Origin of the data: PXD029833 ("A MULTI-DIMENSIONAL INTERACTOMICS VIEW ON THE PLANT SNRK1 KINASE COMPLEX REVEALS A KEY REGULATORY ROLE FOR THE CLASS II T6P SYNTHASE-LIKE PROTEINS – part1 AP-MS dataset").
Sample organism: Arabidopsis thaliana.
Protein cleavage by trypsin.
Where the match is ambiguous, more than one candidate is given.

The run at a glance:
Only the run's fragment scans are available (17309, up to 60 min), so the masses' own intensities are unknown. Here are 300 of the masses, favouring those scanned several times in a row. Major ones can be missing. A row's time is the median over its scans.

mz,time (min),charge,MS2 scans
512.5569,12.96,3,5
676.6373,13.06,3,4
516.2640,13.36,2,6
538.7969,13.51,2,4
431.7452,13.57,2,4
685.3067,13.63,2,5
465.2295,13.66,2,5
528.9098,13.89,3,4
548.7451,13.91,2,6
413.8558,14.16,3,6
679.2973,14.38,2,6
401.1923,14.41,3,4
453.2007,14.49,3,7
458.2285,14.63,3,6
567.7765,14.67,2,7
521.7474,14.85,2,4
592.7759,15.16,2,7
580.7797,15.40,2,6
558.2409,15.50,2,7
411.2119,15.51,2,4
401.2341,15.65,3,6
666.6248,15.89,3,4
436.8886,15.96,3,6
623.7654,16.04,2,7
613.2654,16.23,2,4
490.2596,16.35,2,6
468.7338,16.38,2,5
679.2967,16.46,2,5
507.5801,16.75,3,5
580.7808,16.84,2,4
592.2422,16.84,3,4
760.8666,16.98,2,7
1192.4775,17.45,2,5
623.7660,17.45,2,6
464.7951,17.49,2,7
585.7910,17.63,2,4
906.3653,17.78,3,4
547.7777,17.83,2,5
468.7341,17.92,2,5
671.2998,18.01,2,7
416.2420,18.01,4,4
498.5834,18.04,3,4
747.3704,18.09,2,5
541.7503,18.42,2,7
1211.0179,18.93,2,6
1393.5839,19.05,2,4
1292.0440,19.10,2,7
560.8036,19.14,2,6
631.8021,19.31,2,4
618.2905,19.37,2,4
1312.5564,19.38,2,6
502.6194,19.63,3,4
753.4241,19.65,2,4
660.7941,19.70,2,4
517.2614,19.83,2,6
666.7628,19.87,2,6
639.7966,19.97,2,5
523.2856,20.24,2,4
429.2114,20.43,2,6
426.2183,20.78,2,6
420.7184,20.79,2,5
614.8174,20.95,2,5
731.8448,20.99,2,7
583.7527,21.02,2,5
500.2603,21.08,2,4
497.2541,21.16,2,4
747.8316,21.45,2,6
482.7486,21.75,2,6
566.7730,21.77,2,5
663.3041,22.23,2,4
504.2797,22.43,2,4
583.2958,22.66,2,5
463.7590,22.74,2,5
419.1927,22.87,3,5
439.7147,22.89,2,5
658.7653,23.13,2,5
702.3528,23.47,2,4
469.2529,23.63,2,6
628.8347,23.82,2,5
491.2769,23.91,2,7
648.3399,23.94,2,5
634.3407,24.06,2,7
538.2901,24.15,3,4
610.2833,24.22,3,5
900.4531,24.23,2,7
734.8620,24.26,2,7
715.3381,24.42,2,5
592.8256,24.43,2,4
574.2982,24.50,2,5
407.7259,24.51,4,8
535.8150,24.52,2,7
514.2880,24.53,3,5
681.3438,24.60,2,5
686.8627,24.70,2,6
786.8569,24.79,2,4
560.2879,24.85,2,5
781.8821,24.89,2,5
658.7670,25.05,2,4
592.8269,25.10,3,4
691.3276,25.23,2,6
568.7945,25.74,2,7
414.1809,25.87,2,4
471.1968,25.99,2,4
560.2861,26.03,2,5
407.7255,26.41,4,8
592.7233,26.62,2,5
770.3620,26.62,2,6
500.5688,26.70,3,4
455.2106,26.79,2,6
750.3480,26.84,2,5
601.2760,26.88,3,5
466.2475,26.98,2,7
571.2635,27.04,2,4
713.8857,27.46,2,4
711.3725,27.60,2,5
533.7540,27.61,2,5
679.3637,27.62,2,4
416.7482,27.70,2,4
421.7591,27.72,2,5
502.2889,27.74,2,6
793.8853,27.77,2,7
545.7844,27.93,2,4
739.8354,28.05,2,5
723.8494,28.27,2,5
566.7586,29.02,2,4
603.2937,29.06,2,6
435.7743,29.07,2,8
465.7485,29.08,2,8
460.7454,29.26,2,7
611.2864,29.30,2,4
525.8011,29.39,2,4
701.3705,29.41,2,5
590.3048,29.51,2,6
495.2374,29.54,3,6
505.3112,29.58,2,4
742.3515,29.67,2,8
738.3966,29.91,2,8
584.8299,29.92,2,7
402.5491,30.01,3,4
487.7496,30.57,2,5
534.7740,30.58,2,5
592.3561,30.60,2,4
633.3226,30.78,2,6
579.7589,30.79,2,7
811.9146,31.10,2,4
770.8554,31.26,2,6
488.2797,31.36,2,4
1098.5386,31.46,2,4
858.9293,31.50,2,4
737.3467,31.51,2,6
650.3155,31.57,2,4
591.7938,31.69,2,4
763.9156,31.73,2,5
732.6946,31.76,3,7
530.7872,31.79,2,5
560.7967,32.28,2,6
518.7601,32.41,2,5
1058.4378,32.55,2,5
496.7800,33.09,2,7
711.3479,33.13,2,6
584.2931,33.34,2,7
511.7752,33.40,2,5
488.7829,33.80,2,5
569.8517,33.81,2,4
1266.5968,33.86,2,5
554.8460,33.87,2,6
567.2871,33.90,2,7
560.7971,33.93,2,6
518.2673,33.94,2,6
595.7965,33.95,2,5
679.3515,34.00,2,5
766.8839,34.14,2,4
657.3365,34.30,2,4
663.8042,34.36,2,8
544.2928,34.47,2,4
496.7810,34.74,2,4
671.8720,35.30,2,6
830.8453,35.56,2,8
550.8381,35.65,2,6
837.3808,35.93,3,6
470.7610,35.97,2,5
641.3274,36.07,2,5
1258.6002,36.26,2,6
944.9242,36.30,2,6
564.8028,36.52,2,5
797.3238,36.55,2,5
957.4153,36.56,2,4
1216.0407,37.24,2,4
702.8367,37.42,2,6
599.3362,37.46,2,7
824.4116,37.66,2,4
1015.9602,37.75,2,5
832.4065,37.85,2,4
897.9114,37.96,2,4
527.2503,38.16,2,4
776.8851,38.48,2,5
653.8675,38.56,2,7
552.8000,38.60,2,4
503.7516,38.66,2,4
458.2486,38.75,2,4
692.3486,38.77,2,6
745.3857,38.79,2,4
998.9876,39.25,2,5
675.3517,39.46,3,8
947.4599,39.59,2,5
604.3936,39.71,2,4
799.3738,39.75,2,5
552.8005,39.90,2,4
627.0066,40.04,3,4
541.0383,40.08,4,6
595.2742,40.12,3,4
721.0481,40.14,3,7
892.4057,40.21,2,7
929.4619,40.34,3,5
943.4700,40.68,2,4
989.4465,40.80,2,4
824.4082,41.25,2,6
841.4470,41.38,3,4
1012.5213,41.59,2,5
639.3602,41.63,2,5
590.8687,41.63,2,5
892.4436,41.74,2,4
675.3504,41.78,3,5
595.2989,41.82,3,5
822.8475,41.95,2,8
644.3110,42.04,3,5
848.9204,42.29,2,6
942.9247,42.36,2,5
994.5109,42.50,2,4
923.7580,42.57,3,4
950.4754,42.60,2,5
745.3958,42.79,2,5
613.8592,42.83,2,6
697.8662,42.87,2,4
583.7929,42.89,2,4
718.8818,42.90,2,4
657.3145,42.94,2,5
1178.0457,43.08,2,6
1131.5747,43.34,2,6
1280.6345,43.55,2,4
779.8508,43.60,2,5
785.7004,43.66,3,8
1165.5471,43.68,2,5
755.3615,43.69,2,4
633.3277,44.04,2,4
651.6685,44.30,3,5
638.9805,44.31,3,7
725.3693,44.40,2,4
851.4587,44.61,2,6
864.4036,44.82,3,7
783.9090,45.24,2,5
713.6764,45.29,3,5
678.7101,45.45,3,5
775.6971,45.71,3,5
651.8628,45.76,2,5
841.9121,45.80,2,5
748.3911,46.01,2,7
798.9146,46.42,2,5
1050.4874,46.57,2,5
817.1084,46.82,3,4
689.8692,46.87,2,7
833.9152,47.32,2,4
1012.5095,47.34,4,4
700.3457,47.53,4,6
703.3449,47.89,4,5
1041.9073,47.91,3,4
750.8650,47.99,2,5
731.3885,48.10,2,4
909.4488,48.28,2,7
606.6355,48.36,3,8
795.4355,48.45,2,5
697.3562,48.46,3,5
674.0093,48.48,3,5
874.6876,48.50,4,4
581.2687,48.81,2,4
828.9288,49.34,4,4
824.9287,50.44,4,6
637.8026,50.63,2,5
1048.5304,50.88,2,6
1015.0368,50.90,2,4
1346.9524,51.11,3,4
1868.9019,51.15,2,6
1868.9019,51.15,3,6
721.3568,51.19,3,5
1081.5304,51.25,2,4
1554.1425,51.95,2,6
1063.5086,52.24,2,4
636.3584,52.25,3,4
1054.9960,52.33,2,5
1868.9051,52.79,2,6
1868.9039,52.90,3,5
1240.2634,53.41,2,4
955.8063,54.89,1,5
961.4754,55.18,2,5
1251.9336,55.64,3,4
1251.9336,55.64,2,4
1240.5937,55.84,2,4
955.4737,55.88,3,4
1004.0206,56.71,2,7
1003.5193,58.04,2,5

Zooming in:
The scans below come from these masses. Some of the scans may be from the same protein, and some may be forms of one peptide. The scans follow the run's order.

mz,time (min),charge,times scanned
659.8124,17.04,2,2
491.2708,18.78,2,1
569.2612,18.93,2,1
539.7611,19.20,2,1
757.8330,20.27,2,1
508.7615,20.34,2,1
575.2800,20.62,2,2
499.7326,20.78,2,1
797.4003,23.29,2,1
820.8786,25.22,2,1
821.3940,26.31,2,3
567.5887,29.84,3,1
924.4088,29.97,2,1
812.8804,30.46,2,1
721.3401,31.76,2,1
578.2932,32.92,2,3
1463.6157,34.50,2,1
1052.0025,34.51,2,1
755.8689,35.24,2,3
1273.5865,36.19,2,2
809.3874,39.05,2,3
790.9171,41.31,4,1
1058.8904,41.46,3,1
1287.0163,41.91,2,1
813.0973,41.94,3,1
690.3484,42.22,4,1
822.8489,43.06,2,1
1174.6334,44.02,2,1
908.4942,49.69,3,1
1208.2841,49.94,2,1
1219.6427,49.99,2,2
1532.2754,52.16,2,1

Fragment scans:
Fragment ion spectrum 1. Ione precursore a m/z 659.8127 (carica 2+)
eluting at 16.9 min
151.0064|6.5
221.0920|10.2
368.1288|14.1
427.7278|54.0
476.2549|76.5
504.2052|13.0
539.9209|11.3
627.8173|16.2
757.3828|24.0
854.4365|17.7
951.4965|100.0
Identified fragments:
| m/z | ion |
|---|---|
| 757.3828 | y7 |
| 854.4365 | y8 +P |
| 427.7278 | y8 2+ |
| 951.4965 | y9 +P |
| 476.2549 | y9 2+ |
| 221.0920 | b2 +YG |
| 368.1288 | b3 +M(+15.99) |
| 627.8173 | precursor-CH4SO 2+ |
Best candidate: YGM(+15.99)PPPGSQVNR
Match probability: 90%

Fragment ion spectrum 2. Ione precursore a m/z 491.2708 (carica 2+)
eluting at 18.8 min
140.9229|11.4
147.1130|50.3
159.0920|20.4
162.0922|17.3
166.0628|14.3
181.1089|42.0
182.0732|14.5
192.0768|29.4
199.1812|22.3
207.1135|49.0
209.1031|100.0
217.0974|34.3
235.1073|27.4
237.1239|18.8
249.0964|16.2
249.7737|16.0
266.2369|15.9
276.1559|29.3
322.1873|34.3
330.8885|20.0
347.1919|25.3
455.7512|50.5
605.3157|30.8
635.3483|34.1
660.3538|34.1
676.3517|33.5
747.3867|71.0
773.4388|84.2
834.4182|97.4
Identified fragments:
| m/z | ion |
|---|---|
| 147.1130 | y1 +K |
| 276.1559 | y2 +E |
| 347.1919 | y3 +A |
| 660.3538 | y6 +EAL |
| 773.4388 | y7 +L |
| 455.7512 | y8 2+ +H |
| 209.1031 | b2 +AH |
| 322.1873 | b3 +L |
| 635.3483 | b6 +EAL |
| 181.1089 | a2 |
Best candidate: AHLEALAEK
Match probability: 99%

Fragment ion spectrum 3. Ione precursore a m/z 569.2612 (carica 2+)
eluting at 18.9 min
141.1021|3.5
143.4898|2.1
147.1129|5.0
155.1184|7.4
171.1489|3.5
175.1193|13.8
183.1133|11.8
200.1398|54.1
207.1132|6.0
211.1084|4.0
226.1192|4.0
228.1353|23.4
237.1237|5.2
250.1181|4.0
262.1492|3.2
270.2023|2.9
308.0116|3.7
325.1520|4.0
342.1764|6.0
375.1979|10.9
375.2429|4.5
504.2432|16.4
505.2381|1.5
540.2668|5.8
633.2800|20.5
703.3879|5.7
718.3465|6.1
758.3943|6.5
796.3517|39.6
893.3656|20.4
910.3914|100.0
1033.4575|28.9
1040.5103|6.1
Identified fragments:
| m/z | ion |
|---|---|
| 175.1193 | y1 +R |
| 375.1979 | y3 +AE |
| 504.2432 | y4 +E |
| 633.2800 | y5 +E |
| 796.3517 | y6 +Y |
| 910.3914 | y7 +N |
| 228.1353 | b2 +NL |
| 342.1764 | b3 +N |
| 505.2381 | b4 +Y |
| 893.3656 | y7-NH3 |
| 211.1084 | b2-NH3 |
| 325.1520 | b3-NH3 |
| 200.1398 | a2 |
Best candidate: NLNYEEAER
Match probability: 99%

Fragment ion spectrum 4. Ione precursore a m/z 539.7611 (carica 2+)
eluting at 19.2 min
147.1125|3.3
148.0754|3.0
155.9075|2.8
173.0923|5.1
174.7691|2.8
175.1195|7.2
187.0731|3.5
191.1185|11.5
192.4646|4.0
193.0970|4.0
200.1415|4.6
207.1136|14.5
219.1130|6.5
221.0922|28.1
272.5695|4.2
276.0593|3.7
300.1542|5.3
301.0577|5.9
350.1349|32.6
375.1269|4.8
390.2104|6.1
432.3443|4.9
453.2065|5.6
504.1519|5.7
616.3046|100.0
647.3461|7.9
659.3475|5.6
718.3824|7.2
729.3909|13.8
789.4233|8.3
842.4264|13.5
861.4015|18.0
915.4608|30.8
Identified fragments:
| m/z | ion |
|---|---|
| 175.1195 | y1 +R |
| 390.2104 | y3 +NT |
| 616.3046 | y5 +PE |
| 729.3909 | y6 +L |
| 915.4608 | y8 +GE |
| 221.0922 | b2 +YG |
| 350.1349 | b3 +E |
| 193.0970 | a2 |
| 187.0731 | internal GE |
| 300.1542 | internal GEL |
Best candidate: YGELPENTR
Match probability: 99%

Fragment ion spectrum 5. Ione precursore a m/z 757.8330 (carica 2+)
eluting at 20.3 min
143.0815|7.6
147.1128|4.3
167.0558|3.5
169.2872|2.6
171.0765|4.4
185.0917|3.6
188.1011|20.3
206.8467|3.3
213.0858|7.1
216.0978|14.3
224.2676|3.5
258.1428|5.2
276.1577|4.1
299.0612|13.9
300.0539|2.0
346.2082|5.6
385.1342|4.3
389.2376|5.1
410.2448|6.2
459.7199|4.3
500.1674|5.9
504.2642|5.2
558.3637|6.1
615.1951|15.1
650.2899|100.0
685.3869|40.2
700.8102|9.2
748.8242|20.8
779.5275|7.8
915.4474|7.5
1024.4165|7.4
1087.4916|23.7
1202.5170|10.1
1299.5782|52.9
Identified fragments:
| m/z | ion |
|---|---|
| 147.1128 | y1 +K |
| 276.1577 | y2 +E |
| 389.2376 | y3 +L |
| 685.3869 | y6 +PAQ |
| 915.4474 | y8 +DD |
| 1087.4916 | y10 +GD |
| 1202.5170 | y11 +D |
| 1299.5782 | y12 +P |
| 650.2899 | y12 2+ |
| 700.8102 | y13 2+ +T |
| 216.0978 | b2 +NT |
| 258.1428 | y2-H2O |
| 188.1011 | a2 |
| 748.8242 | precursor-H2O 2+ |
| 185.0917 | internal PD-CO |
| 213.0858 | internal PD |
| 385.1342 | internal PDGD |
Best candidate: NTPDGDDDPAQLEK
Match probability: 99%

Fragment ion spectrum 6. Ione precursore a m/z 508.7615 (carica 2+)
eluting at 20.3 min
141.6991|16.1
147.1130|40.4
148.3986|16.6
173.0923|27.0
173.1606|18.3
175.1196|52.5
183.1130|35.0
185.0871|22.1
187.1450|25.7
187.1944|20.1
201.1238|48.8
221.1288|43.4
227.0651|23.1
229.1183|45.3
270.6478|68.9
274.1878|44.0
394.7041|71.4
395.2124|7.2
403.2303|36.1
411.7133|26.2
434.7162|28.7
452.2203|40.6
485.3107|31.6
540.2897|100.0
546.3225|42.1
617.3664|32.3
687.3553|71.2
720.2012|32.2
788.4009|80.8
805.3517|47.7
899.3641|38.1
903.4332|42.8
Identified fragments:
| m/z | ion |
|---|---|
| 175.1196 | y1 +R |
| 274.1878 | y2 +V |
| 403.2303 | y3 +E |
| 540.2897 | y4 +H |
| 270.6478 | y4 2+ |
| 687.3553 | y5 +F |
| 788.4009 | y6 +T |
| 394.7041 | y6 2+ |
| 903.4332 | y7 +D |
| 452.2203 | y7 2+ |
| 229.1183 | b2 +LD |
| 201.1238 | a2 |
Best candidate: LDTFHEVR
Match probability: 99%

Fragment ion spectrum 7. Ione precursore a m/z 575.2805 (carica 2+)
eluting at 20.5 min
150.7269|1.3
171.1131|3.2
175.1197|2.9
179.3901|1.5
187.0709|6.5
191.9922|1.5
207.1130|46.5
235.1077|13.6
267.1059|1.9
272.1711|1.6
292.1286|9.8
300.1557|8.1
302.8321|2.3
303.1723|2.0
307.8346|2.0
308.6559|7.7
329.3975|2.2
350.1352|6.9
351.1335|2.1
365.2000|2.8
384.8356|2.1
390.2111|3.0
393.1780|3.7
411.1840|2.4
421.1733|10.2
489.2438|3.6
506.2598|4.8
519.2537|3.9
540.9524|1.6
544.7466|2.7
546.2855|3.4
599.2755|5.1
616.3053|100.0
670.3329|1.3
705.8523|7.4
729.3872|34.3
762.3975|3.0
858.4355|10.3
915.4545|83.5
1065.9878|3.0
Relative to scan 4, the neutral mass is about 71.04 Da heavier. Shared peaks include that scan's y1, y3, y5, y6 and y8. Moved by the same mass: that scan's b2 to 292.1286 (b3 here), b3 to 421.1733 (b4 here).
Identified fragments:
| m/z | ion |
|---|---|
| 175.1197 | y1 +R |
| 390.2111 | y3 +NT |
| 519.2537 | y4 +E |
| 616.3053 | y5 +P |
| 308.6559 | y5 2+ |
| 729.3872 | y6 +L |
| 365.2000 | y6 2+ |
| 858.4355 | y7 +E |
| 915.4545 | y8 +G |
| 235.1077 | b2 +AY |
| 292.1286 | b3 +G |
| 421.1733 | b4 +E |
| 599.2755 | y5-NH3 |
| 207.1130 | a2 |
| 393.1780 | a4 |
| 187.0709 | internal GE |
| 300.1557 | internal GEL |
| 350.1352 | internal YGE |
Best candidate: AYGELPENTR
Match probability: 99%

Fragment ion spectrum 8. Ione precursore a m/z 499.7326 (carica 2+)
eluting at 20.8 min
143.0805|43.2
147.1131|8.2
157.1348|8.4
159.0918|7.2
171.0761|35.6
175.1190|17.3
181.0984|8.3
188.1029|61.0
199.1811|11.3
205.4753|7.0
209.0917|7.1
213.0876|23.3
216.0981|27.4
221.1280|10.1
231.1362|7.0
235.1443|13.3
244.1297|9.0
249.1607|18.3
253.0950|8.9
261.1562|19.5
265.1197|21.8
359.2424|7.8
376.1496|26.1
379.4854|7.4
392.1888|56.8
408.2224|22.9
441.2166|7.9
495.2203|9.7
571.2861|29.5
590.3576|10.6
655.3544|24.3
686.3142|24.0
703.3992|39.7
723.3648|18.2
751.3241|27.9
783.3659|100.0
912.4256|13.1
Identified fragments:
| m/z | ion |
|---|---|
| 147.1131 | y1 +K |
| 261.1562 | y2 +N |
| 408.2224 | y3 +F |
| 571.2861 | y4 +Y |
| 686.3142 | y5 +D |
| 783.3659 | y6 +P |
| 392.1888 | y6 2+ |
| 216.0981 | b2 +NT |
| 244.1297 | y2-NH3 |
| 188.1029 | a2 |
| 213.0876 | internal PD |
| 376.1496 | internal PDY |
Best candidate: NTPDYFNK
Match probability: 99%

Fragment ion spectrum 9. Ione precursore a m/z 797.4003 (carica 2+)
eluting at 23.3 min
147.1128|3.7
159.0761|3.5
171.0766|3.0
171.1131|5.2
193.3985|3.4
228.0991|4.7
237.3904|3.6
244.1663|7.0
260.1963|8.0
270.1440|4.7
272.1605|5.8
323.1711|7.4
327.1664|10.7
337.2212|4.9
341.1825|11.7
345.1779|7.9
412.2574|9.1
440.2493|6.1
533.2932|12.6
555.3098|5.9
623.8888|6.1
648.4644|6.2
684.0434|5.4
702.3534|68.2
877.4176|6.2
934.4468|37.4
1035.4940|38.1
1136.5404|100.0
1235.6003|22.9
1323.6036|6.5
Identified fragments:
| m/z | ion |
|---|---|
| 147.1128 | y1 +K |
| 260.1963 | y2 +L |
| 533.2932 | y5 +SGE |
| 877.4176 | y8 +TQD |
| 934.4468 | y9 +G |
| 1035.4940 | y10 +T |
| 1136.5404 | y11 +T |
| 1235.6003 | y12 +V |
| 171.1131 | b2 +IG |
| 272.1605 | b3 +T |
| 341.1825 | b4-H2O |
| 440.2493 | b5-H2O |
| 244.1663 | a3 |
| 159.0761 | internal GT |
| 345.1779 | internal GTSV |
Best candidate: IGTSVTTGTQDSGELK
Match probability: 99%

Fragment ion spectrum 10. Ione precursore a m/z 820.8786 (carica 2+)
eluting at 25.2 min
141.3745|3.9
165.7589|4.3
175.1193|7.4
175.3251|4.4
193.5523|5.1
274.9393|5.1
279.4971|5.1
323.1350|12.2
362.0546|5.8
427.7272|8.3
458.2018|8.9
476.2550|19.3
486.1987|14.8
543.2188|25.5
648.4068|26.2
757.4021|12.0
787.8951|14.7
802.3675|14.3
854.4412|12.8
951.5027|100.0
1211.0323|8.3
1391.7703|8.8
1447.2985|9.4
Compared with scan 1, this peptide measures about 322.13 Da heavier. The peaks in common include scan 1's y8, y8 2+, y9 and y9 2+. Shifted by that mass: scan 1's b2 to 543.2188 (b5 here).
Identified fragments:
| m/z | ion |
|---|---|
| 175.1193 | y1 +R |
| 757.4021 | y7 |
| 854.4412 | y8 +P |
| 427.7272 | y8 2+ |
| 951.5027 | y9 +P |
| 476.2550 | y9 2+ |
| 323.1350 | b3 +(-17.03)-QPN |
| 486.1987 | b4 +Y |
| 543.2188 | b5 +G |
| 458.2018 | a4 |
Best candidate: (-17.03)-QPNYGM(+15.99)PPPGSQVNR
Match probability: 99%

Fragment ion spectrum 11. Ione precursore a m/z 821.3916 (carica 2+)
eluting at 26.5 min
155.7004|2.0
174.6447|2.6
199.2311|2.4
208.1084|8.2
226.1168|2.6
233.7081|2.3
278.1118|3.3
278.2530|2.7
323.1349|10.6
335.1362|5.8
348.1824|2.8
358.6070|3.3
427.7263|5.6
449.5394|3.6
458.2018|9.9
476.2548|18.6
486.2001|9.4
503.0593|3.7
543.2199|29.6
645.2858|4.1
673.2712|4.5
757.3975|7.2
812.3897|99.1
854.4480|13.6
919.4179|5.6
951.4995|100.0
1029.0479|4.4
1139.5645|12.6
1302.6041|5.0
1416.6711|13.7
Relative to scan 10, the neutral mass is about 1.03 Da heavier. Recurring here: that scan's y7, y8, y8 2+, y9 and y9 2+.
Identified fragments:
| m/z | ion |
|---|---|
| 757.3975 | y7 |
| 854.4480 | y8 +P |
| 427.7263 | y8 2+ |
| 951.4995 | y9 +P |
| 476.2548 | y9 2+ |
| 1139.5645 | y11 +GM |
| 1416.6711 | y13 +NY |
| 226.1168 | b2 +QP |
| 208.1084 | b2-H2O |
| 323.1349 | b3-NH3 |
| 486.2001 | b4-NH3 |
| 543.2199 | b5-NH3 |
| 673.2712 | b6-H2O |
| 812.3897 | precursor-H2O 2+ |
| 278.1118 | internal NY |
| 335.1362 | internal NYG |
Best candidate: QPNYGMPPPGSQVNR
Match probability: 90%

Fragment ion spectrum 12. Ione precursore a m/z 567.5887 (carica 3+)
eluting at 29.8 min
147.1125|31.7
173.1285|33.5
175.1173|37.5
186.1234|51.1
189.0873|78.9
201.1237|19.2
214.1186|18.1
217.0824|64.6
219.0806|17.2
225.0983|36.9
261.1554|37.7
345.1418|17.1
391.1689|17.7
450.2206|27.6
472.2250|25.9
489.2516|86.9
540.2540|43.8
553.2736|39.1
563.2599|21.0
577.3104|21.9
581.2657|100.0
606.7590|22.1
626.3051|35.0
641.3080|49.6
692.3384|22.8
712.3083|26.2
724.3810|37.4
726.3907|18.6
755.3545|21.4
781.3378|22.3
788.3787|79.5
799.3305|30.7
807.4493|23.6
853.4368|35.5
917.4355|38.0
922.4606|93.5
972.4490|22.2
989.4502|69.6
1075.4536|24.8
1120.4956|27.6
Identified fragments:
| m/z | ion |
|---|---|
| 147.1125 | y1 +K |
| 261.1554 | y2 +N |
| 489.2516 | y4 +PM |
| 626.3051 | y5 +H |
| 755.3545 | y6 +E |
| 989.4502 | y8 +SF |
| 1120.4956 | y9 +M |
| 225.0983 | b2 +HS |
| 581.2657 | b6 |
| 712.3083 | b7 +M |
| 799.3305 | b8 +S |
| 1075.4536 | b10 +FE |
| 606.7590 | b11 2+ +H |
| 472.2250 | y4-NH3 |
| 563.2599 | b6-H2O |
| 781.3378 | b8-H2O |
| 391.1689 | b8-H2O 2+ |
| 553.2736 | a6 |
| 189.0873 | internal SE-CO |
| 217.0824 | internal SE |
| 219.0806 | internal MS |
Best candidate: HSEGGLMSFEHPMNK
Match probability: 99%

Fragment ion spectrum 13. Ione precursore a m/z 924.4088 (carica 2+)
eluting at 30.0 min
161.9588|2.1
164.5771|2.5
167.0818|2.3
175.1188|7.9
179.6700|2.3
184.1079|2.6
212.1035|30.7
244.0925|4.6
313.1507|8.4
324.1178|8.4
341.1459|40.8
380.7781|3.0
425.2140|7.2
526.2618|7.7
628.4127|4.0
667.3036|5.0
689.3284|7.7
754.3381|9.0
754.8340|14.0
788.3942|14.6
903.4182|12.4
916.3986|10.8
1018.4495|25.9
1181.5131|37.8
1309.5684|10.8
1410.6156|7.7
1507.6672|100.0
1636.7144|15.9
Identified fragments:
| m/z | ion |
|---|---|
| 175.1188 | y1 +R |
| 425.2140 | y3 +SY |
| 526.2618 | y4 +T |
| 689.3284 | y5 +Y |
| 788.3942 | y6 +V |
| 903.4182 | y7 +D |
| 1018.4495 | y8 +D |
| 1181.5131 | y9 +Y |
| 1309.5684 | y10 +Q |
| 1410.6156 | y11 +T |
| 1507.6672 | y12 +P |
| 754.3381 | y12 2+ |
| 1636.7144 | y13 +E |
| 212.1035 | b2 +PN |
| 341.1459 | b3 +E |
| 667.3036 | b6 +PTQ |
| 324.1178 | b3-NH3 |
| 184.1079 | a2 |
| 313.1507 | a3 |
| 244.0925 | internal NE |
| 754.8340 | y12 2+ isotope |
Best candidate: PNEPTQYDDVYTSYR
Match probability: 99%

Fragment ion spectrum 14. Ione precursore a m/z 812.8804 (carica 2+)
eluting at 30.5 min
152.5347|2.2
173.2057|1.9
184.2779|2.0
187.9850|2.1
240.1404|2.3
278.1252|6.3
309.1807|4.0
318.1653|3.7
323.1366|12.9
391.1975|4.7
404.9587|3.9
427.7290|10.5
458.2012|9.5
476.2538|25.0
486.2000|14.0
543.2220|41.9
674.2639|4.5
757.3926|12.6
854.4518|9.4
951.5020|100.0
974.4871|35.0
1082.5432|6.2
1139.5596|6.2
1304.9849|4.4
Against scan 10, the neutral mass is about 16.00 Da lighter. Shared peaks include scan 10's b3, b4, b5, y7, y8, y8 2+, y9 and y9 2+.
Identified fragments:
| m/z | ion |
|---|---|
| 757.3926 | y7 |
| 854.4518 | y8 +P |
| 427.7290 | y8 2+ |
| 951.5020 | y9 +P |
| 476.2538 | y9 2+ |
| 1082.5432 | y10 +M |
| 1139.5596 | y11 +G |
| 323.1366 | b3 +(-17.03)-QPN |
| 486.2000 | b4 +Y |
| 543.2220 | b5 +G |
| 674.2639 | b6 +M |
Best candidate: (-17.03)-QPNYGMPPPGSQVNR
Match probability: 90%

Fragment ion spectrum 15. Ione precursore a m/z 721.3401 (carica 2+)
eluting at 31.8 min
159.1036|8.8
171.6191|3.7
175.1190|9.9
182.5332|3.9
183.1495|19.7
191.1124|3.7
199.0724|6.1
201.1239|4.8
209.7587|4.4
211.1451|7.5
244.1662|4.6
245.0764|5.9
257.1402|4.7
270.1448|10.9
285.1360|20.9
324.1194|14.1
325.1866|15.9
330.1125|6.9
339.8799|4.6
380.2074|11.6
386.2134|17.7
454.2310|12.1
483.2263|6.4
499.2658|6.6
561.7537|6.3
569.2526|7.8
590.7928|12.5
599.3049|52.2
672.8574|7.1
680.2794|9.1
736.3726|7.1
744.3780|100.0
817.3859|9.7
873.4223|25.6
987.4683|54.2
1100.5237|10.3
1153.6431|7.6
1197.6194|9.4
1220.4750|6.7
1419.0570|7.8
Identified fragments:
| m/z | ion |
|---|---|
| 175.1190 | y1 +R |
| 386.2134 | y3 +PN |
| 744.3780 | y6 +PFN |
| 873.4223 | y7 +E |
| 987.4683 | y8 +N |
| 599.3049 | y10 2+ +PL |
| 245.0764 | b2 +ED |
| 569.2526 | b5 +PLN |
| 483.2263 | y4-NH3 |
| 590.7928 | y10-NH3 2+ |
| 324.1194 | b3-H2O |
| 680.2794 | b6-H2O |
| 183.1495 | internal PL-CO |
| 211.1451 | internal PL |
| 325.1866 | internal PLN |
| 454.2310 | internal PLNE |
Best candidate: EDPLNEPFNPNR
Match probability: 99%

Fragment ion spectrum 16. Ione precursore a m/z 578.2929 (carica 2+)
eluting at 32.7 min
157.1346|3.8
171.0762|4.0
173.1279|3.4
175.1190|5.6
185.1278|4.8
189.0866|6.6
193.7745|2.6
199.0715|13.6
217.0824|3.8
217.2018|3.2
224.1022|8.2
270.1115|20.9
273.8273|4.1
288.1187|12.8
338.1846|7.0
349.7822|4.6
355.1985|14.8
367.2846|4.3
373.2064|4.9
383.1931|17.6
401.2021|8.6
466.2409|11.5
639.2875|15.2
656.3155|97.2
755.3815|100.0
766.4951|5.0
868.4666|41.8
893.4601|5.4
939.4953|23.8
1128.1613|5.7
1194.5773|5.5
Identified fragments: none
Best candidate: no reliable match

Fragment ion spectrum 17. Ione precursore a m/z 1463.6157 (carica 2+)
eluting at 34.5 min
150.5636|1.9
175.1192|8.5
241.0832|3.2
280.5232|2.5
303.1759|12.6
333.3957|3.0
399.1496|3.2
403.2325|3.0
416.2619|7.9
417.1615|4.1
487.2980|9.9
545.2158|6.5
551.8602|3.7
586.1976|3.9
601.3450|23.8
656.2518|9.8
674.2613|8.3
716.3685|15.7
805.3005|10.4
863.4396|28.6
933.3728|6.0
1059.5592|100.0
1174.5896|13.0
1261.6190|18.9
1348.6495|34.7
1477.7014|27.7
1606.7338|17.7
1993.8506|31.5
Identified fragments:
| m/z | ion |
|---|---|
| 175.1192 | y1 +R |
| 303.1759 | y2 +Q |
| 416.2619 | y3 +I |
| 487.2980 | y4 +A |
| 601.3450 | y5 +N |
| 716.3685 | y6 +D |
| 863.4396 | y7 +F |
| 1059.5592 | y9 +PV |
| 1174.5896 | y10 +D |
| 1261.6190 | y11 +S |
| 1348.6495 | y12 +S |
| 1477.7014 | y13 +E |
| 1606.7338 | y14 +E |
| 1993.8506 | y17 +EEE |
| 417.1615 | b4 |
| 545.2158 | b5 +Q |
| 674.2613 | b6 +E |
| 805.3005 | b7 +M |
| 933.3728 | b8 +Q |
| 399.1496 | b4-H2O |
| 656.2518 | b6-H2O |
Best candidate: GEETQEMQEEEEESSDPVFDNAIQR
Match probability: 99%

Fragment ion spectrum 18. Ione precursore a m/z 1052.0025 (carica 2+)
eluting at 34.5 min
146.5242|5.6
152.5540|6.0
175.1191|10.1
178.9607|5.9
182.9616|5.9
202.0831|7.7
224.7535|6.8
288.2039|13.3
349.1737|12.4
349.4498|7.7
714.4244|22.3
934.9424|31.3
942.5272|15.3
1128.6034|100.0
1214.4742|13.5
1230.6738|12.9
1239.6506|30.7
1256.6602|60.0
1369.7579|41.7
Identified fragments:
| m/z | ion |
|---|---|
| 175.1191 | y1 +R |
| 288.2039 | y2 +L |
| 714.4244 | y6 |
| 942.5272 | y8 +DI |
| 1128.6034 | y10 +GE |
| 1256.6602 | y11 +Q |
| 1369.7579 | y12 +L |
| 1239.6506 | y11-NH3 |
| 202.0831 | internal NS |
Best candidate: SENSDNSLQGEDINAQILR
Match probability: 90%

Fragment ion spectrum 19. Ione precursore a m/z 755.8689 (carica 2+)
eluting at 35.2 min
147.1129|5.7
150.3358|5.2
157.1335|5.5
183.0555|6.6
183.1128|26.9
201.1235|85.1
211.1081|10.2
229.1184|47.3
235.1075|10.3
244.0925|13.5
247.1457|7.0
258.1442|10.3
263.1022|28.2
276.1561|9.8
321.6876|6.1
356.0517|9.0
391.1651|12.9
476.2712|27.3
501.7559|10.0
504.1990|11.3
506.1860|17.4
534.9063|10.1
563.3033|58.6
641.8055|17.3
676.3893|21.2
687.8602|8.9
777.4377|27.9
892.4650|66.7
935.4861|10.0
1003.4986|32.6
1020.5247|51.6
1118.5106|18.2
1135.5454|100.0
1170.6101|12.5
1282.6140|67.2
Identified fragments:
| m/z | ion |
|---|---|
| 147.1129 | y1 +K |
| 276.1561 | y2 +E |
| 476.2712 | y4 +SL |
| 563.3033 | y5 +S |
| 676.3893 | y6 +I |
| 777.4377 | y7 +T |
| 892.4650 | y8 +D |
| 1020.5247 | y9 +Q |
| 1135.5454 | y10 +D |
| 1282.6140 | y11 +F |
| 641.8055 | y11 2+ |
| 229.1184 | b2 +EV |
| 258.1442 | y2-H2O |
| 1003.4986 | y9-NH3 |
| 501.7559 | y9-H2O 2+ |
| 1118.5106 | y10-NH3 |
| 211.1081 | b2-H2O |
| 201.1235 | a2 |
| 235.1075 | internal FD-CO |
| 244.0925 | internal DQ |
| 247.1457 | internal VF |
| 263.1022 | internal FD |
| 506.1860 | internal FDQD |
Best candidate: EVFDQDTISSLEK
Match probability: 99%

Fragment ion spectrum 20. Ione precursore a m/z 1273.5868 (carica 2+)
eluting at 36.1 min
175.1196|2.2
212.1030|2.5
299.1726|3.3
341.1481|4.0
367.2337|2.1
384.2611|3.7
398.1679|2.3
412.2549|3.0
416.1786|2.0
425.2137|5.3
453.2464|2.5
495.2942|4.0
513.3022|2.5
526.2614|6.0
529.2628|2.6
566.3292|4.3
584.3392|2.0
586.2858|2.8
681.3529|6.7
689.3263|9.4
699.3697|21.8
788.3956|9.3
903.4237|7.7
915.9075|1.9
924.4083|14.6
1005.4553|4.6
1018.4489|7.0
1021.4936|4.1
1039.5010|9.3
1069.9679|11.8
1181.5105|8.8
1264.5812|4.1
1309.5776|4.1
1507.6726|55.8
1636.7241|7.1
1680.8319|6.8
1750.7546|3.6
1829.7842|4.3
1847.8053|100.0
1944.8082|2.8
Against scan 13, the neutral mass is about 698.36 Da heavier. Recurring here: that scan's y5, y6, y7, y8, y9, y10, y12 and y13. Moved by the same mass: that scan's b3 to 1039.5010 (b11 here).
Identified fragments:
| m/z | ion |
|---|---|
| 175.1196 | y1 +R |
| 425.2137 | y3 +SY |
| 526.2614 | y4 +T |
| 689.3263 | y5 +Y |
| 788.3956 | y6 +V |
| 903.4237 | y7 +D |
| 1018.4489 | y8 +D |
| 1181.5105 | y9 +Y |
| 1309.5776 | y10 +Q |
| 1507.6726 | y12 +PT |
| 1636.7241 | y13 +E |
| 1750.7546 | y14 +N |
| 1847.8053 | y15 +P |
| 924.4083 | y15 2+ |
| 412.2549 | b5 |
| 513.3022 | b6 +T |
| 584.3392 | b7 +A |
| 699.3697 | b8 +D |
| 1039.5010 | b11 +PNE |
| 1829.7842 | y15-H2O |
| 1944.8082 | y16-H2O |
| 495.2942 | b6-H2O |
| 566.3292 | b7-H2O |
| 681.3529 | b8-H2O |
| 1021.4936 | b11-H2O |
| 384.2611 | a5 |
| 1264.5812 | precursor-H2O 2+ |
| 212.1030 | internal PN |
| 299.1726 | internal GLGA |
| 341.1481 | internal PNE |
| 398.1679 | internal ADPN |
Best candidate: LGLGATADPNEPTQYDDVYTSYR
Match probability: 99%

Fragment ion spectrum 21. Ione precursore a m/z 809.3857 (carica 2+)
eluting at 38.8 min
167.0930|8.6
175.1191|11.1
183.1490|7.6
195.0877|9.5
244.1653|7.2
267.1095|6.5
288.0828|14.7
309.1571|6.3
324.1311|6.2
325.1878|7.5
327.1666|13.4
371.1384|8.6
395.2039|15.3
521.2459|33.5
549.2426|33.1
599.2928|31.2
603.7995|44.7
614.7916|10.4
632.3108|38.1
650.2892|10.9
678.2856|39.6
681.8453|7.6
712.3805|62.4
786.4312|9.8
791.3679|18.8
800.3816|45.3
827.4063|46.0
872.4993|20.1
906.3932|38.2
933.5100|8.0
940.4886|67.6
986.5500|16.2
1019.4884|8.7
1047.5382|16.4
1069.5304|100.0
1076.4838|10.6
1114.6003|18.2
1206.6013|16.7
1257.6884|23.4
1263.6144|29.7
Identified fragments:
| m/z | ion |
|---|---|
| 175.1191 | y1 +R |
| 395.2039 | y3 +GY |
| 599.2928 | y5 +GF |
| 712.3805 | y6 +L |
| 827.4063 | y7 +D |
| 940.4886 | y8 +L |
| 1069.5304 | y9 +E |
| 1206.6013 | y10 +H |
| 603.7995 | y10 2+ |
| 1263.6144 | y11 +G |
| 632.3108 | y11 2+ |
| 681.8453 | y12 2+ +V |
| 549.2426 | b6 |
| 678.2856 | b7 +E |
| 791.3679 | b8 +L |
| 906.3932 | b9 +D |
| 1019.4884 | b10 +L |
| 521.2459 | a6 |
| 650.2892 | a7 |
| 800.3816 | precursor-H2O 2+ |
| 167.0930 | internal GH-CO |
| 195.0877 | internal GH |
| 267.1095 | internal HE |
| 324.1311 | internal GHE |
Best candidate: (-17.03)-QGSVGHELDLGFGYR
Match probability: 99%

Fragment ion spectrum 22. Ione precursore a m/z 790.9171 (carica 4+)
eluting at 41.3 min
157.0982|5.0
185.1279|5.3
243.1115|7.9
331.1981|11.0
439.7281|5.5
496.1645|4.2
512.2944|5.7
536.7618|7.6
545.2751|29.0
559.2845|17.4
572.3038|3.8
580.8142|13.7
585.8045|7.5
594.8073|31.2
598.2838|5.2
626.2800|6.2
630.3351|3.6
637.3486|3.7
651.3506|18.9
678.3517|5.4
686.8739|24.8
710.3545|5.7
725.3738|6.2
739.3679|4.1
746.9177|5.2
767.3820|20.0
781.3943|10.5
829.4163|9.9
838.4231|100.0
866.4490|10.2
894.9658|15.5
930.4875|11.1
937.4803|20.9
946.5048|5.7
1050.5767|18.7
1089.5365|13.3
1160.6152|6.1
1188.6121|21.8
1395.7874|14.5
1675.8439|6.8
Identified fragments:
| m/z | ion |
|---|---|
| 331.1981 | y3 +PSK |
| 710.3545 | y7 |
| 767.3820 | y8 +G |
| 866.4490 | y9 +V |
| 937.4803 | y10 +A |
| 1050.5767 | y11 +L |
| 725.3738 | y15 2+ |
| 1675.8439 | y17 +PE |
| 838.4231 | y17 2+ |
| 559.2845 | y17 3+ |
| 894.9658 | y18 2+ +L |
| 930.4875 | y19 2+ +A |
| 243.1115 | b2 +NQ |
| 512.2944 | b4 +IR |
| 781.3943 | b7 +PDG |
| 439.7281 | b8 2+ +P |
| 1089.5365 | b11 +PGG |
| 545.2751 | b11 2+ |
| 1188.6121 | b12 +V |
| 594.8073 | b12 2+ |
| 651.3506 | b13 2+ +L |
| 686.8739 | b14 2+ +A |
| 157.0982 | y3-H2O 2+ |
| 829.4163 | y17-H2O 2+ |
| 536.7618 | b11-NH3 2+ |
| 585.8045 | b12-H2O 2+ |
| 678.3517 | b14-NH3 2+ |
| 1160.6152 | a12 |
| 185.1279 | internal LA |
| 626.2800 | internal PEDGNL |
Best candidate: NQIRPDGPPGGVLALPEDGNLLAVGGHANPSK
Match probability: 99%

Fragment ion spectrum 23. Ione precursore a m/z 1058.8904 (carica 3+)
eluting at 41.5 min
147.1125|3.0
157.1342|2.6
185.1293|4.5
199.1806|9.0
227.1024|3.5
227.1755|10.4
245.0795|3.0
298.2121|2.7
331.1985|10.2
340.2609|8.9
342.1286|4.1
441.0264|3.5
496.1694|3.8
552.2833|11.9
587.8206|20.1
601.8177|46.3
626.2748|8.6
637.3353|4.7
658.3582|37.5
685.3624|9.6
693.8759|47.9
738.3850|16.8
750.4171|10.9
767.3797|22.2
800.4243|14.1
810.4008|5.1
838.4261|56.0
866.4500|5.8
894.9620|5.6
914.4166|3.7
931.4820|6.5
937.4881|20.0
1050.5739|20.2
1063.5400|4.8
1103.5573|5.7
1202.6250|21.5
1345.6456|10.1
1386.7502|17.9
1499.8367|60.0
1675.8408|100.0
Identified fragments:
| m/z | ion |
|---|---|
| 147.1125 | y1 +K |
| 331.1985 | y3 +PS |
| 767.3797 | y8 |
| 866.4500 | y9 +V |
| 937.4881 | y10 +A |
| 1050.5739 | y11 +L |
| 1675.8408 | y17 |
| 838.4261 | y17 2+ |
| 894.9620 | y18 2+ +L |
| 738.3850 | b6 |
| 1103.5573 | b11 |
| 552.2833 | b11 2+ |
| 1202.6250 | b12 +V |
| 601.8177 | b12 2+ |
| 658.3582 | b13 2+ +L |
| 1386.7502 | b14 +A |
| 693.8759 | b14 2+ |
| 1499.8367 | b15 +L |
| 750.4171 | b15 2+ |
| 685.3624 | b14-NH3 2+ |
| 157.1342 | internal LA-CO |
| 185.1293 | internal LA |
| 199.1806 | internal LL-CO |
| 227.1024 | internal PE |
| 227.1755 | internal LL |
| 298.2121 | internal LAL |
| 342.1286 | internal PED |
| 626.2748 | internal PEDGNL |
Best candidate: NQIR(+14.02)PDGPPGGVLALPEDGNLLAVGGHANPSK
Match probability: 30%
Competing matches: NQIRPD(+14.02)GPPGGVLALPEDGNLLAVGGHANPSK (prob. 5%)
The fragments leave the site open.

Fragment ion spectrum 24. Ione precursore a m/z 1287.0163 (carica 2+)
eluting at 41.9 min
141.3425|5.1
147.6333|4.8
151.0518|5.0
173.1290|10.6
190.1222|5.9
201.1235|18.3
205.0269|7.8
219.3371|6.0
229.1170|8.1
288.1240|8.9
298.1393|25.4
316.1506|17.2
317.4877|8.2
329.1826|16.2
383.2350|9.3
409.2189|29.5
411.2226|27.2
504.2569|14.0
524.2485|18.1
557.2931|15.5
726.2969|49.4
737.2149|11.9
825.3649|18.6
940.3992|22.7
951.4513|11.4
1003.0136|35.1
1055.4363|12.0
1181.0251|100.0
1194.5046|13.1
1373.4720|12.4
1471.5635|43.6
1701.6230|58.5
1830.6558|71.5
Identified fragments:
| m/z | ion |
|---|---|
| 409.2189 | y3 +FSR |
| 524.2485 | y4 +D |
| 726.2969 | y6 +SD |
| 825.3649 | y7 +V |
| 940.3992 | y8 +D |
| 1055.4363 | y9 +D |
| 1471.5635 | y12 +WDD |
| 1701.6230 | y14 +DD |
| 1830.6558 | y15 +E |
| 229.1170 | b2 +EV |
| 316.1506 | b3 +S |
| 557.2931 | b5 +LQ |
| 298.1393 | b3-H2O |
| 411.2226 | b4-H2O |
| 201.1235 | a2 |
| 329.1826 | internal SLQ |
Best candidate: EVSLQWEDDWDDDDVSDDFSR
Match probability: 99%

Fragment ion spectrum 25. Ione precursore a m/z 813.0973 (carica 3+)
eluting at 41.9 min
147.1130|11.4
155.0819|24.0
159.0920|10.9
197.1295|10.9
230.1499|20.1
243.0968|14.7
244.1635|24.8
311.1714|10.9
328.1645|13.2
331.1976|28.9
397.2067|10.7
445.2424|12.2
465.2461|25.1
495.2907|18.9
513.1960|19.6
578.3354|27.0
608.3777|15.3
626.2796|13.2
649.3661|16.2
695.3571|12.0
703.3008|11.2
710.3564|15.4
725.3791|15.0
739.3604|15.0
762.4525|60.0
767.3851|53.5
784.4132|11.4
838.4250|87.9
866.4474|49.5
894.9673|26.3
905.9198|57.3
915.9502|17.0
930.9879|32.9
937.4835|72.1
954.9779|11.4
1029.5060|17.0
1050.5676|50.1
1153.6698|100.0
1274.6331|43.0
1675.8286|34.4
Against scan 22, the neutral mass is about 723.37 Da lighter. Shared peaks include scan 22's y8, y9, y10, y11, y15 2+, y17, y17 2+ and y18 2+. Shifted by that mass: scan 22's b12 to 465.2461 (b6 here).
Identified fragments:
| m/z | ion |
|---|---|
| 147.1130 | y1 +K |
| 331.1976 | y3 +PS |
| 445.2424 | y4 +N |
| 710.3564 | y7 +GHA |
| 767.3851 | y8 +G |
| 866.4474 | y9 +V |
| 937.4835 | y10 +A |
| 1050.5676 | y11 +L |
| 725.3791 | y15 2+ |
| 1675.8286 | y17 +PE |
| 838.4250 | y17 2+ |
| 894.9673 | y18 2+ +L |
| 155.0819 | b2 +GP |
| 465.2461 | b6 |
| 578.3354 | b7 +L |
| 649.3661 | b8 +A |
| 762.4525 | b9 +L |
| 1274.6331 | b14 |
| 311.1714 | internal PGGV |
| 495.2907 | internal PGGVLA |
| 513.1960 | internal PEDGN |
| 626.2796 | internal PEDGNL |
Best candidate: GPPGGVLALPEDGNLLAVGGHANPSK
Match probability: 99%

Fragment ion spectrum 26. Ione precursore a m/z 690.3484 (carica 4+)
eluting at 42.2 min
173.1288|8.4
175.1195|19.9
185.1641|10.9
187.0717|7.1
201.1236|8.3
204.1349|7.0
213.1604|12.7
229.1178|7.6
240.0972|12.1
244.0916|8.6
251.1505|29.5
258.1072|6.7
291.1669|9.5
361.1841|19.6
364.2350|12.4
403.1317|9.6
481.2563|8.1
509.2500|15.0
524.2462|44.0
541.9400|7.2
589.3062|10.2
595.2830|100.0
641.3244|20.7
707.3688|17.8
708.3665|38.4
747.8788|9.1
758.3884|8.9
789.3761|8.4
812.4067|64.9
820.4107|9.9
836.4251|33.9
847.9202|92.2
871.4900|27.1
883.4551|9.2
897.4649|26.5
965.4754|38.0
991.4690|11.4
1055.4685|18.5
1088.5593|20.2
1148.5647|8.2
Identified fragments:
| m/z | ion |
|---|---|
| 175.1195 | y1 +R |
| 361.1841 | y3 +AD |
| 524.2462 | y4 +Y |
| 595.2830 | y5 +A |
| 708.3665 | y6 +I |
| 836.4251 | y7 +Q |
| 965.4754 | y8 +E |
| 251.1505 | b2 +LH |
| 364.2350 | b3 +L |
| 707.3688 | b6 +DEV |
| 641.3244 | b11 2+ |
| 747.8788 | b13 2+ +VN |
| 812.4067 | b14 2+ +E |
| 541.9400 | b14 3+ |
| 847.9202 | b15 2+ +A |
| 897.4649 | b16 2+ +V |
| 187.0717 | internal EG |
| 201.1236 | internal LD-CO |
| 229.1178 | internal LD |
| 240.0972 | internal EQ-H2O |
| 244.0916 | internal NE |
| 258.1072 | internal EQ |
Best candidate: LHLDEVKPEGYVNEAVEQIAYADR
Match probability: 99%

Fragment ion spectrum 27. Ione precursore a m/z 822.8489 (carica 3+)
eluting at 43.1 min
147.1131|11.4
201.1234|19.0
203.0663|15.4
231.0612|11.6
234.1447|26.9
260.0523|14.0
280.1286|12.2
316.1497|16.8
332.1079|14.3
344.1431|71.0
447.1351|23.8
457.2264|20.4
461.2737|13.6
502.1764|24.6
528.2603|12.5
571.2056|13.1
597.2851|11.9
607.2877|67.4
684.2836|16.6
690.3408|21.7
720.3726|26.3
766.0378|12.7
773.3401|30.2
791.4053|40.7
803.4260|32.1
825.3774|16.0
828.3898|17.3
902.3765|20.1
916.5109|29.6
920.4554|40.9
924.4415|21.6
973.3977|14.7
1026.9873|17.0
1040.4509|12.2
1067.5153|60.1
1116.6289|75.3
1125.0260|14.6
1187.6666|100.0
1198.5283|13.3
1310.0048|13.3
Identified fragments: none
Best candidate: no confident match
A peptide near this m/z would explain some peaks: SDEDMFEAIGNAMSK (2+, m/z 822.85): y1 147.1131, b2 203.0663, y2 234.1447, b3 332.1079, b4 447.1351, y6 607.2877, y7 720.3726, y8 791.4053, y9 920.4554, y10 1067.5153

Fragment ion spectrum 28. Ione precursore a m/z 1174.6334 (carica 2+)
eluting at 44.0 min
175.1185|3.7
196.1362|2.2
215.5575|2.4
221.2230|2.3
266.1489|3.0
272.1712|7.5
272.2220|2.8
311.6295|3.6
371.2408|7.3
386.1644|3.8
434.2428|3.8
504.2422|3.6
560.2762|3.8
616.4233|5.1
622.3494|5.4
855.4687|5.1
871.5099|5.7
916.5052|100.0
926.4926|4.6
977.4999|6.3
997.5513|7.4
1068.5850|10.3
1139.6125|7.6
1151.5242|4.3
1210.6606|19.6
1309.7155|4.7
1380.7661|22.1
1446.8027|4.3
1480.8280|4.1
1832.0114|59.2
Identified fragments:
| m/z | ion |
|---|---|
| 175.1185 | y1 +R |
| 272.1712 | y2 +P |
| 371.2408 | y3 +V |
| 855.4687 | y8 |
| 926.4926 | y9 +A |
| 997.5513 | y10 +A |
| 1068.5850 | y11 +A |
| 1139.6125 | y12 +A |
| 1210.6606 | y13 +A |
| 1309.7155 | y14 +V |
| 1380.7661 | y15 +A |
| 1832.0114 | y20 |
| 916.5052 | y20 2+ |
| 266.1489 | internal PPA |
Best candidate: IAGSSTPPASVAVAAAAAAQGLDVPR
Match probability: 90%

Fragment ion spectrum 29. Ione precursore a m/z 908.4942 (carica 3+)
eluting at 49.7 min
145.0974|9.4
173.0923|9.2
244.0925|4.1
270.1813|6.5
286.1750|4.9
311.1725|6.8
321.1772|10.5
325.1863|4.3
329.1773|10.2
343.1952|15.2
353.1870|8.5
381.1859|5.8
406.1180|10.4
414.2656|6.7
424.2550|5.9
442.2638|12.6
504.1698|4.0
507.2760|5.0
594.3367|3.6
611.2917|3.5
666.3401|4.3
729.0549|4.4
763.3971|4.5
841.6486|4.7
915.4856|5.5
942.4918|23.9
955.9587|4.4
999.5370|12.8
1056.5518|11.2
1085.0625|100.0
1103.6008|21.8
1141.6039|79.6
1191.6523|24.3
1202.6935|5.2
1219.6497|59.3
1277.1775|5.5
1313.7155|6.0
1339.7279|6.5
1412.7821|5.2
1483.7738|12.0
Identified fragments:
| m/z | ion |
|---|---|
| 321.1772 | y3 +SSK |
| 507.2760 | y5 +SV |
| 763.3971 | y7 +QQ |
| 1103.6008 | y11 |
| 1339.7279 | y13 +HV |
| 1483.7738 | y15 +GS |
| 942.4918 | y19 2+ |
| 1056.5518 | y21 2+ +DL |
| 1085.0625 | y22 2+ +G |
| 1141.6039 | y23 2+ +L |
| 1219.6497 | y25 2+ +GV |
| 173.0923 | b2 +TA |
| 286.1750 | b3 +I |
| 343.1952 | b4 +G |
| 442.2638 | b5 +V |
| 325.1863 | b4-H2O |
| 424.2550 | b5-H2O |
| 915.4856 | b20-H2O 2+ |
| 145.0974 | a2 |
| 270.1813 | internal IGV |
| 381.1859 | internal GSHV |
Best candidate: TAIGVLGDLADTLGSHVGGLIQQSVSSK
Match probability: 99%

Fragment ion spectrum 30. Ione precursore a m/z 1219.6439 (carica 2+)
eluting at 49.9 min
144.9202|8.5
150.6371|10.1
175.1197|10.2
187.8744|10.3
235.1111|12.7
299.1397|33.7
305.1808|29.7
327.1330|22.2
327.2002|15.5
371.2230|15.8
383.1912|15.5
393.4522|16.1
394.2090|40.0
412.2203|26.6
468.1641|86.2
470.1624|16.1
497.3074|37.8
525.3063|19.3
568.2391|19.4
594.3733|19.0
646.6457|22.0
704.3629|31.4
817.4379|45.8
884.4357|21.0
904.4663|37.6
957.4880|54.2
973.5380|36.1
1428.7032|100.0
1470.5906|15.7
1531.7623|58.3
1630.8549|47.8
Identified fragments:
| m/z | ion |
|---|---|
| 305.1808 | y3 +GTK |
| 704.3629 | y7 |
| 817.4379 | y8 +L |
| 973.5380 | y10 +GV |
| 1531.7623 | y15 |
| 1630.8549 | y16 +V |
| 957.4880 | y19 2+ +PAD |
| 412.2203 | b5 |
| 525.3063 | b6 +L |
| 394.2090 | b5-H2O |
| 497.3074 | a6 |
| 383.1912 | internal PADV |
Best candidate: GLSGPLPADVAMELNGVLGNLN(+0.98)GTK
Match probability: 75%
Competing matches: GLSGPLPADVAMELNGVLGN(+0.98)LNGTK (prob. 15%)
The fragments leave the site open.

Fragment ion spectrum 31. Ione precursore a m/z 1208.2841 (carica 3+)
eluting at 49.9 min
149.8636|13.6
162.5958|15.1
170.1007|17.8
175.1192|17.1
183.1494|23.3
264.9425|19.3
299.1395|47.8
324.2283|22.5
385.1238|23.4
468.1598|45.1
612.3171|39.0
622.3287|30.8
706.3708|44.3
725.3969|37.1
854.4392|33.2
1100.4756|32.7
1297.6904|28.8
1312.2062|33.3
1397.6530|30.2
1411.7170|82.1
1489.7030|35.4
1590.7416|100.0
Identified fragments:
| m/z | ion |
|---|---|
| 622.3287 | y5 |
| 1489.7030 | y12 |
| 1590.7416 | y13 +T |
| 612.3171 | b5 |
| 725.3969 | b6 +I |
| 854.4392 | b7 +E |
| 1297.6904 | b12 |
| 1411.7170 | b13 +N |
| 706.3708 | b13 2+ |
| 324.2283 | internal PII |
Best candidate: FDHIVIETTGLANPAPIIQTFYAEDEIFNDVK via the M+2 peak
Match probability: 90%

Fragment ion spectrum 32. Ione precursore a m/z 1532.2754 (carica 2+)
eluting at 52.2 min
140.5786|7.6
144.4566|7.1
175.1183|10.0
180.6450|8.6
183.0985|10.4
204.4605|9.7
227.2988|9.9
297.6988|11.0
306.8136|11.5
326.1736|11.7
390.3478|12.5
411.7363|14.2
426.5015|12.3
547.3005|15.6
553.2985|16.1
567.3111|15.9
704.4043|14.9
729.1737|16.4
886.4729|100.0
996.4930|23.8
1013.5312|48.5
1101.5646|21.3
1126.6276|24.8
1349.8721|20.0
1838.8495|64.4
Identified fragments:
| m/z | ion |
|---|---|
| 175.1183 | y1 +R |
| 547.3005 | y4 +QLM |
| 886.4729 | y7 +PEI |
| 1101.5646 | y9 +SQ |
| 1838.8495 | y16 |
| 326.1736 | b3 +IDP |
| 553.2985 | b5 +LN |
| 1013.5312 | b9 |
| 1126.6276 | b10 +L |
| 996.4930 | b9-NH3 |
| 567.3111 | internal PLNLE |
Best candidate: IDPLNLEAFLVEASESYASQPEIQLMR
Match probability: 90%

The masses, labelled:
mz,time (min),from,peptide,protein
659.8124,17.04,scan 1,YGM(+15.99)PPPGSQVNR,CBE1
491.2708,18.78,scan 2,AHLEALAEK,Ubiquitin carboxyl-terminal hydrolase-related protein (F4JCR3)
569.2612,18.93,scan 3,NLNYEEAER,TIF3E1
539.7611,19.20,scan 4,YGELPENTR,MXH1.2
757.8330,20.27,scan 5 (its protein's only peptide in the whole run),NTPDGDDDPAQLEK,TPR8 (rests on one peptide)
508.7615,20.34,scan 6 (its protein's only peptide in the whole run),LDTFHEVR,GIP1L (or a close relative) (rests on one peptide)
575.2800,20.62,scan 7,AYGELPENTR,MXH1.2
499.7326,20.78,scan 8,NTPDYFNK,MCM6
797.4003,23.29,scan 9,IGTSVTTGTQDSGELK,H15 domain-containing protein (A0A5S9XER3)
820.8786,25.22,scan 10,(-17.03)-QPNYGM(+15.99)PPPGSQVNR,CBE1
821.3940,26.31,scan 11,QPNYGMPPPGSQVNR,CBE1
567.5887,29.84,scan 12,HSEGGLMSFEHPMNK,AT4g27450/F27G19_50 (Q93V62)
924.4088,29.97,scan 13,PNEPTQYDDVYTSYR,SWAP1
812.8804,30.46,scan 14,(-17.03)-QPNYGMPPPGSQVNR,CBE1
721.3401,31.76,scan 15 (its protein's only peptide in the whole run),EDPLNEPFNPNR,Mge1 (rests on one peptide)
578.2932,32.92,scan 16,unknown,-
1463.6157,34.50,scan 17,GEETQEMQEEEEESSDPVFDNAIQR,SEC31B
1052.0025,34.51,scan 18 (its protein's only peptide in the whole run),SENSDNSLQGEDINAQILR,DMS3 (rests on one peptide)
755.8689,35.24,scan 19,EVFDQDTISSLEK,SWAP1
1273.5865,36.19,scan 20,LGLGATADPNEPTQYDDVYTSYR,SWAP1
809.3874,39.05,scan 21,(-17.03)-QGSVGHELDLGFGYR,CBE1
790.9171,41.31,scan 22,NQIRPDGPPGGVLALPEDGNLLAVGGHANPSK,CBE1
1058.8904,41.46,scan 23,NQIR(+14.02)PDGPPGGVLALPEDGNLLAVGGHANPSK (only a guess),"CBE1, if the peptide is right"
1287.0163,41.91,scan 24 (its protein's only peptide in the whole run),EVSLQWEDDWDDDDVSDDFSR,DSS1(V) (rests on one peptide)
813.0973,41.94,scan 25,GPPGGVLALPEDGNLLAVGGHANPSK,CBE1
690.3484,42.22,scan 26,LHLDEVKPEGYVNEAVEQIAYADR,At1g15730/F7H2_7 (Q9LMR1)
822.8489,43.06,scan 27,unknown,-
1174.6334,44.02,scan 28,IAGSSTPPASVAVAAAAAAQGLDVPR,H15 domain-containing protein (A0A5S9XER3)
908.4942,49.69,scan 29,TAIGVLGDLADTLGSHVGGLIQQSVSSK,KPNB1
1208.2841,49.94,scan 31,FDHIVIETTGLANPAPIIQTFYAEDEIFNDVK via the M+2 peak,At1g15730/F7H2_7 (Q9LMR1)
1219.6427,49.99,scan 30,GLSGPLPADVAMELNGVLGNLN(+0.98)GTK (site uncertain),SWAP1
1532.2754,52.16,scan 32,IDPLNLEAFLVEASESYASQPEIQLMR,F15H11.2

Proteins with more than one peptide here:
- Scans 1, 10, 11, 14, 21, 22 and 25: 5 peptides of Chorismate synthase (CBE1, Q56YR0). These scans cover residues 713-744, 928-942 and 977-991 of its 991 residues. Scan 23 may belong here too.
- Scans 4 and 7: 2 peptides of Eukaryotic translation initiation factor 4C (MXH1.2, F4K1D3). These scans cover residues 105-114 of its 150 residues.
- Scans 9 and 28: 2 peptides of H15 domain-containing protein (C24_LOCUS13037, A0A5S9XER3). These scans cover residues 131-156 and 365-380 of its 480 residues.
- Scans 13, 19, 20 and 30: 4 peptides of SUPPRESSOR-OF-WHITE-APRICOT/SURP RNA-binding domain containing protein 1 (SWAP1, O49570). These scans cover residues 262-286, 390-402 and 610-632 of its 650 residues.
- Scans 26 and 31: 2 peptides of At1g15730/F7H2_7 (At1g15730, Q9LMR1). These scans cover residues 179-210 and 225-248 of its 448 residues.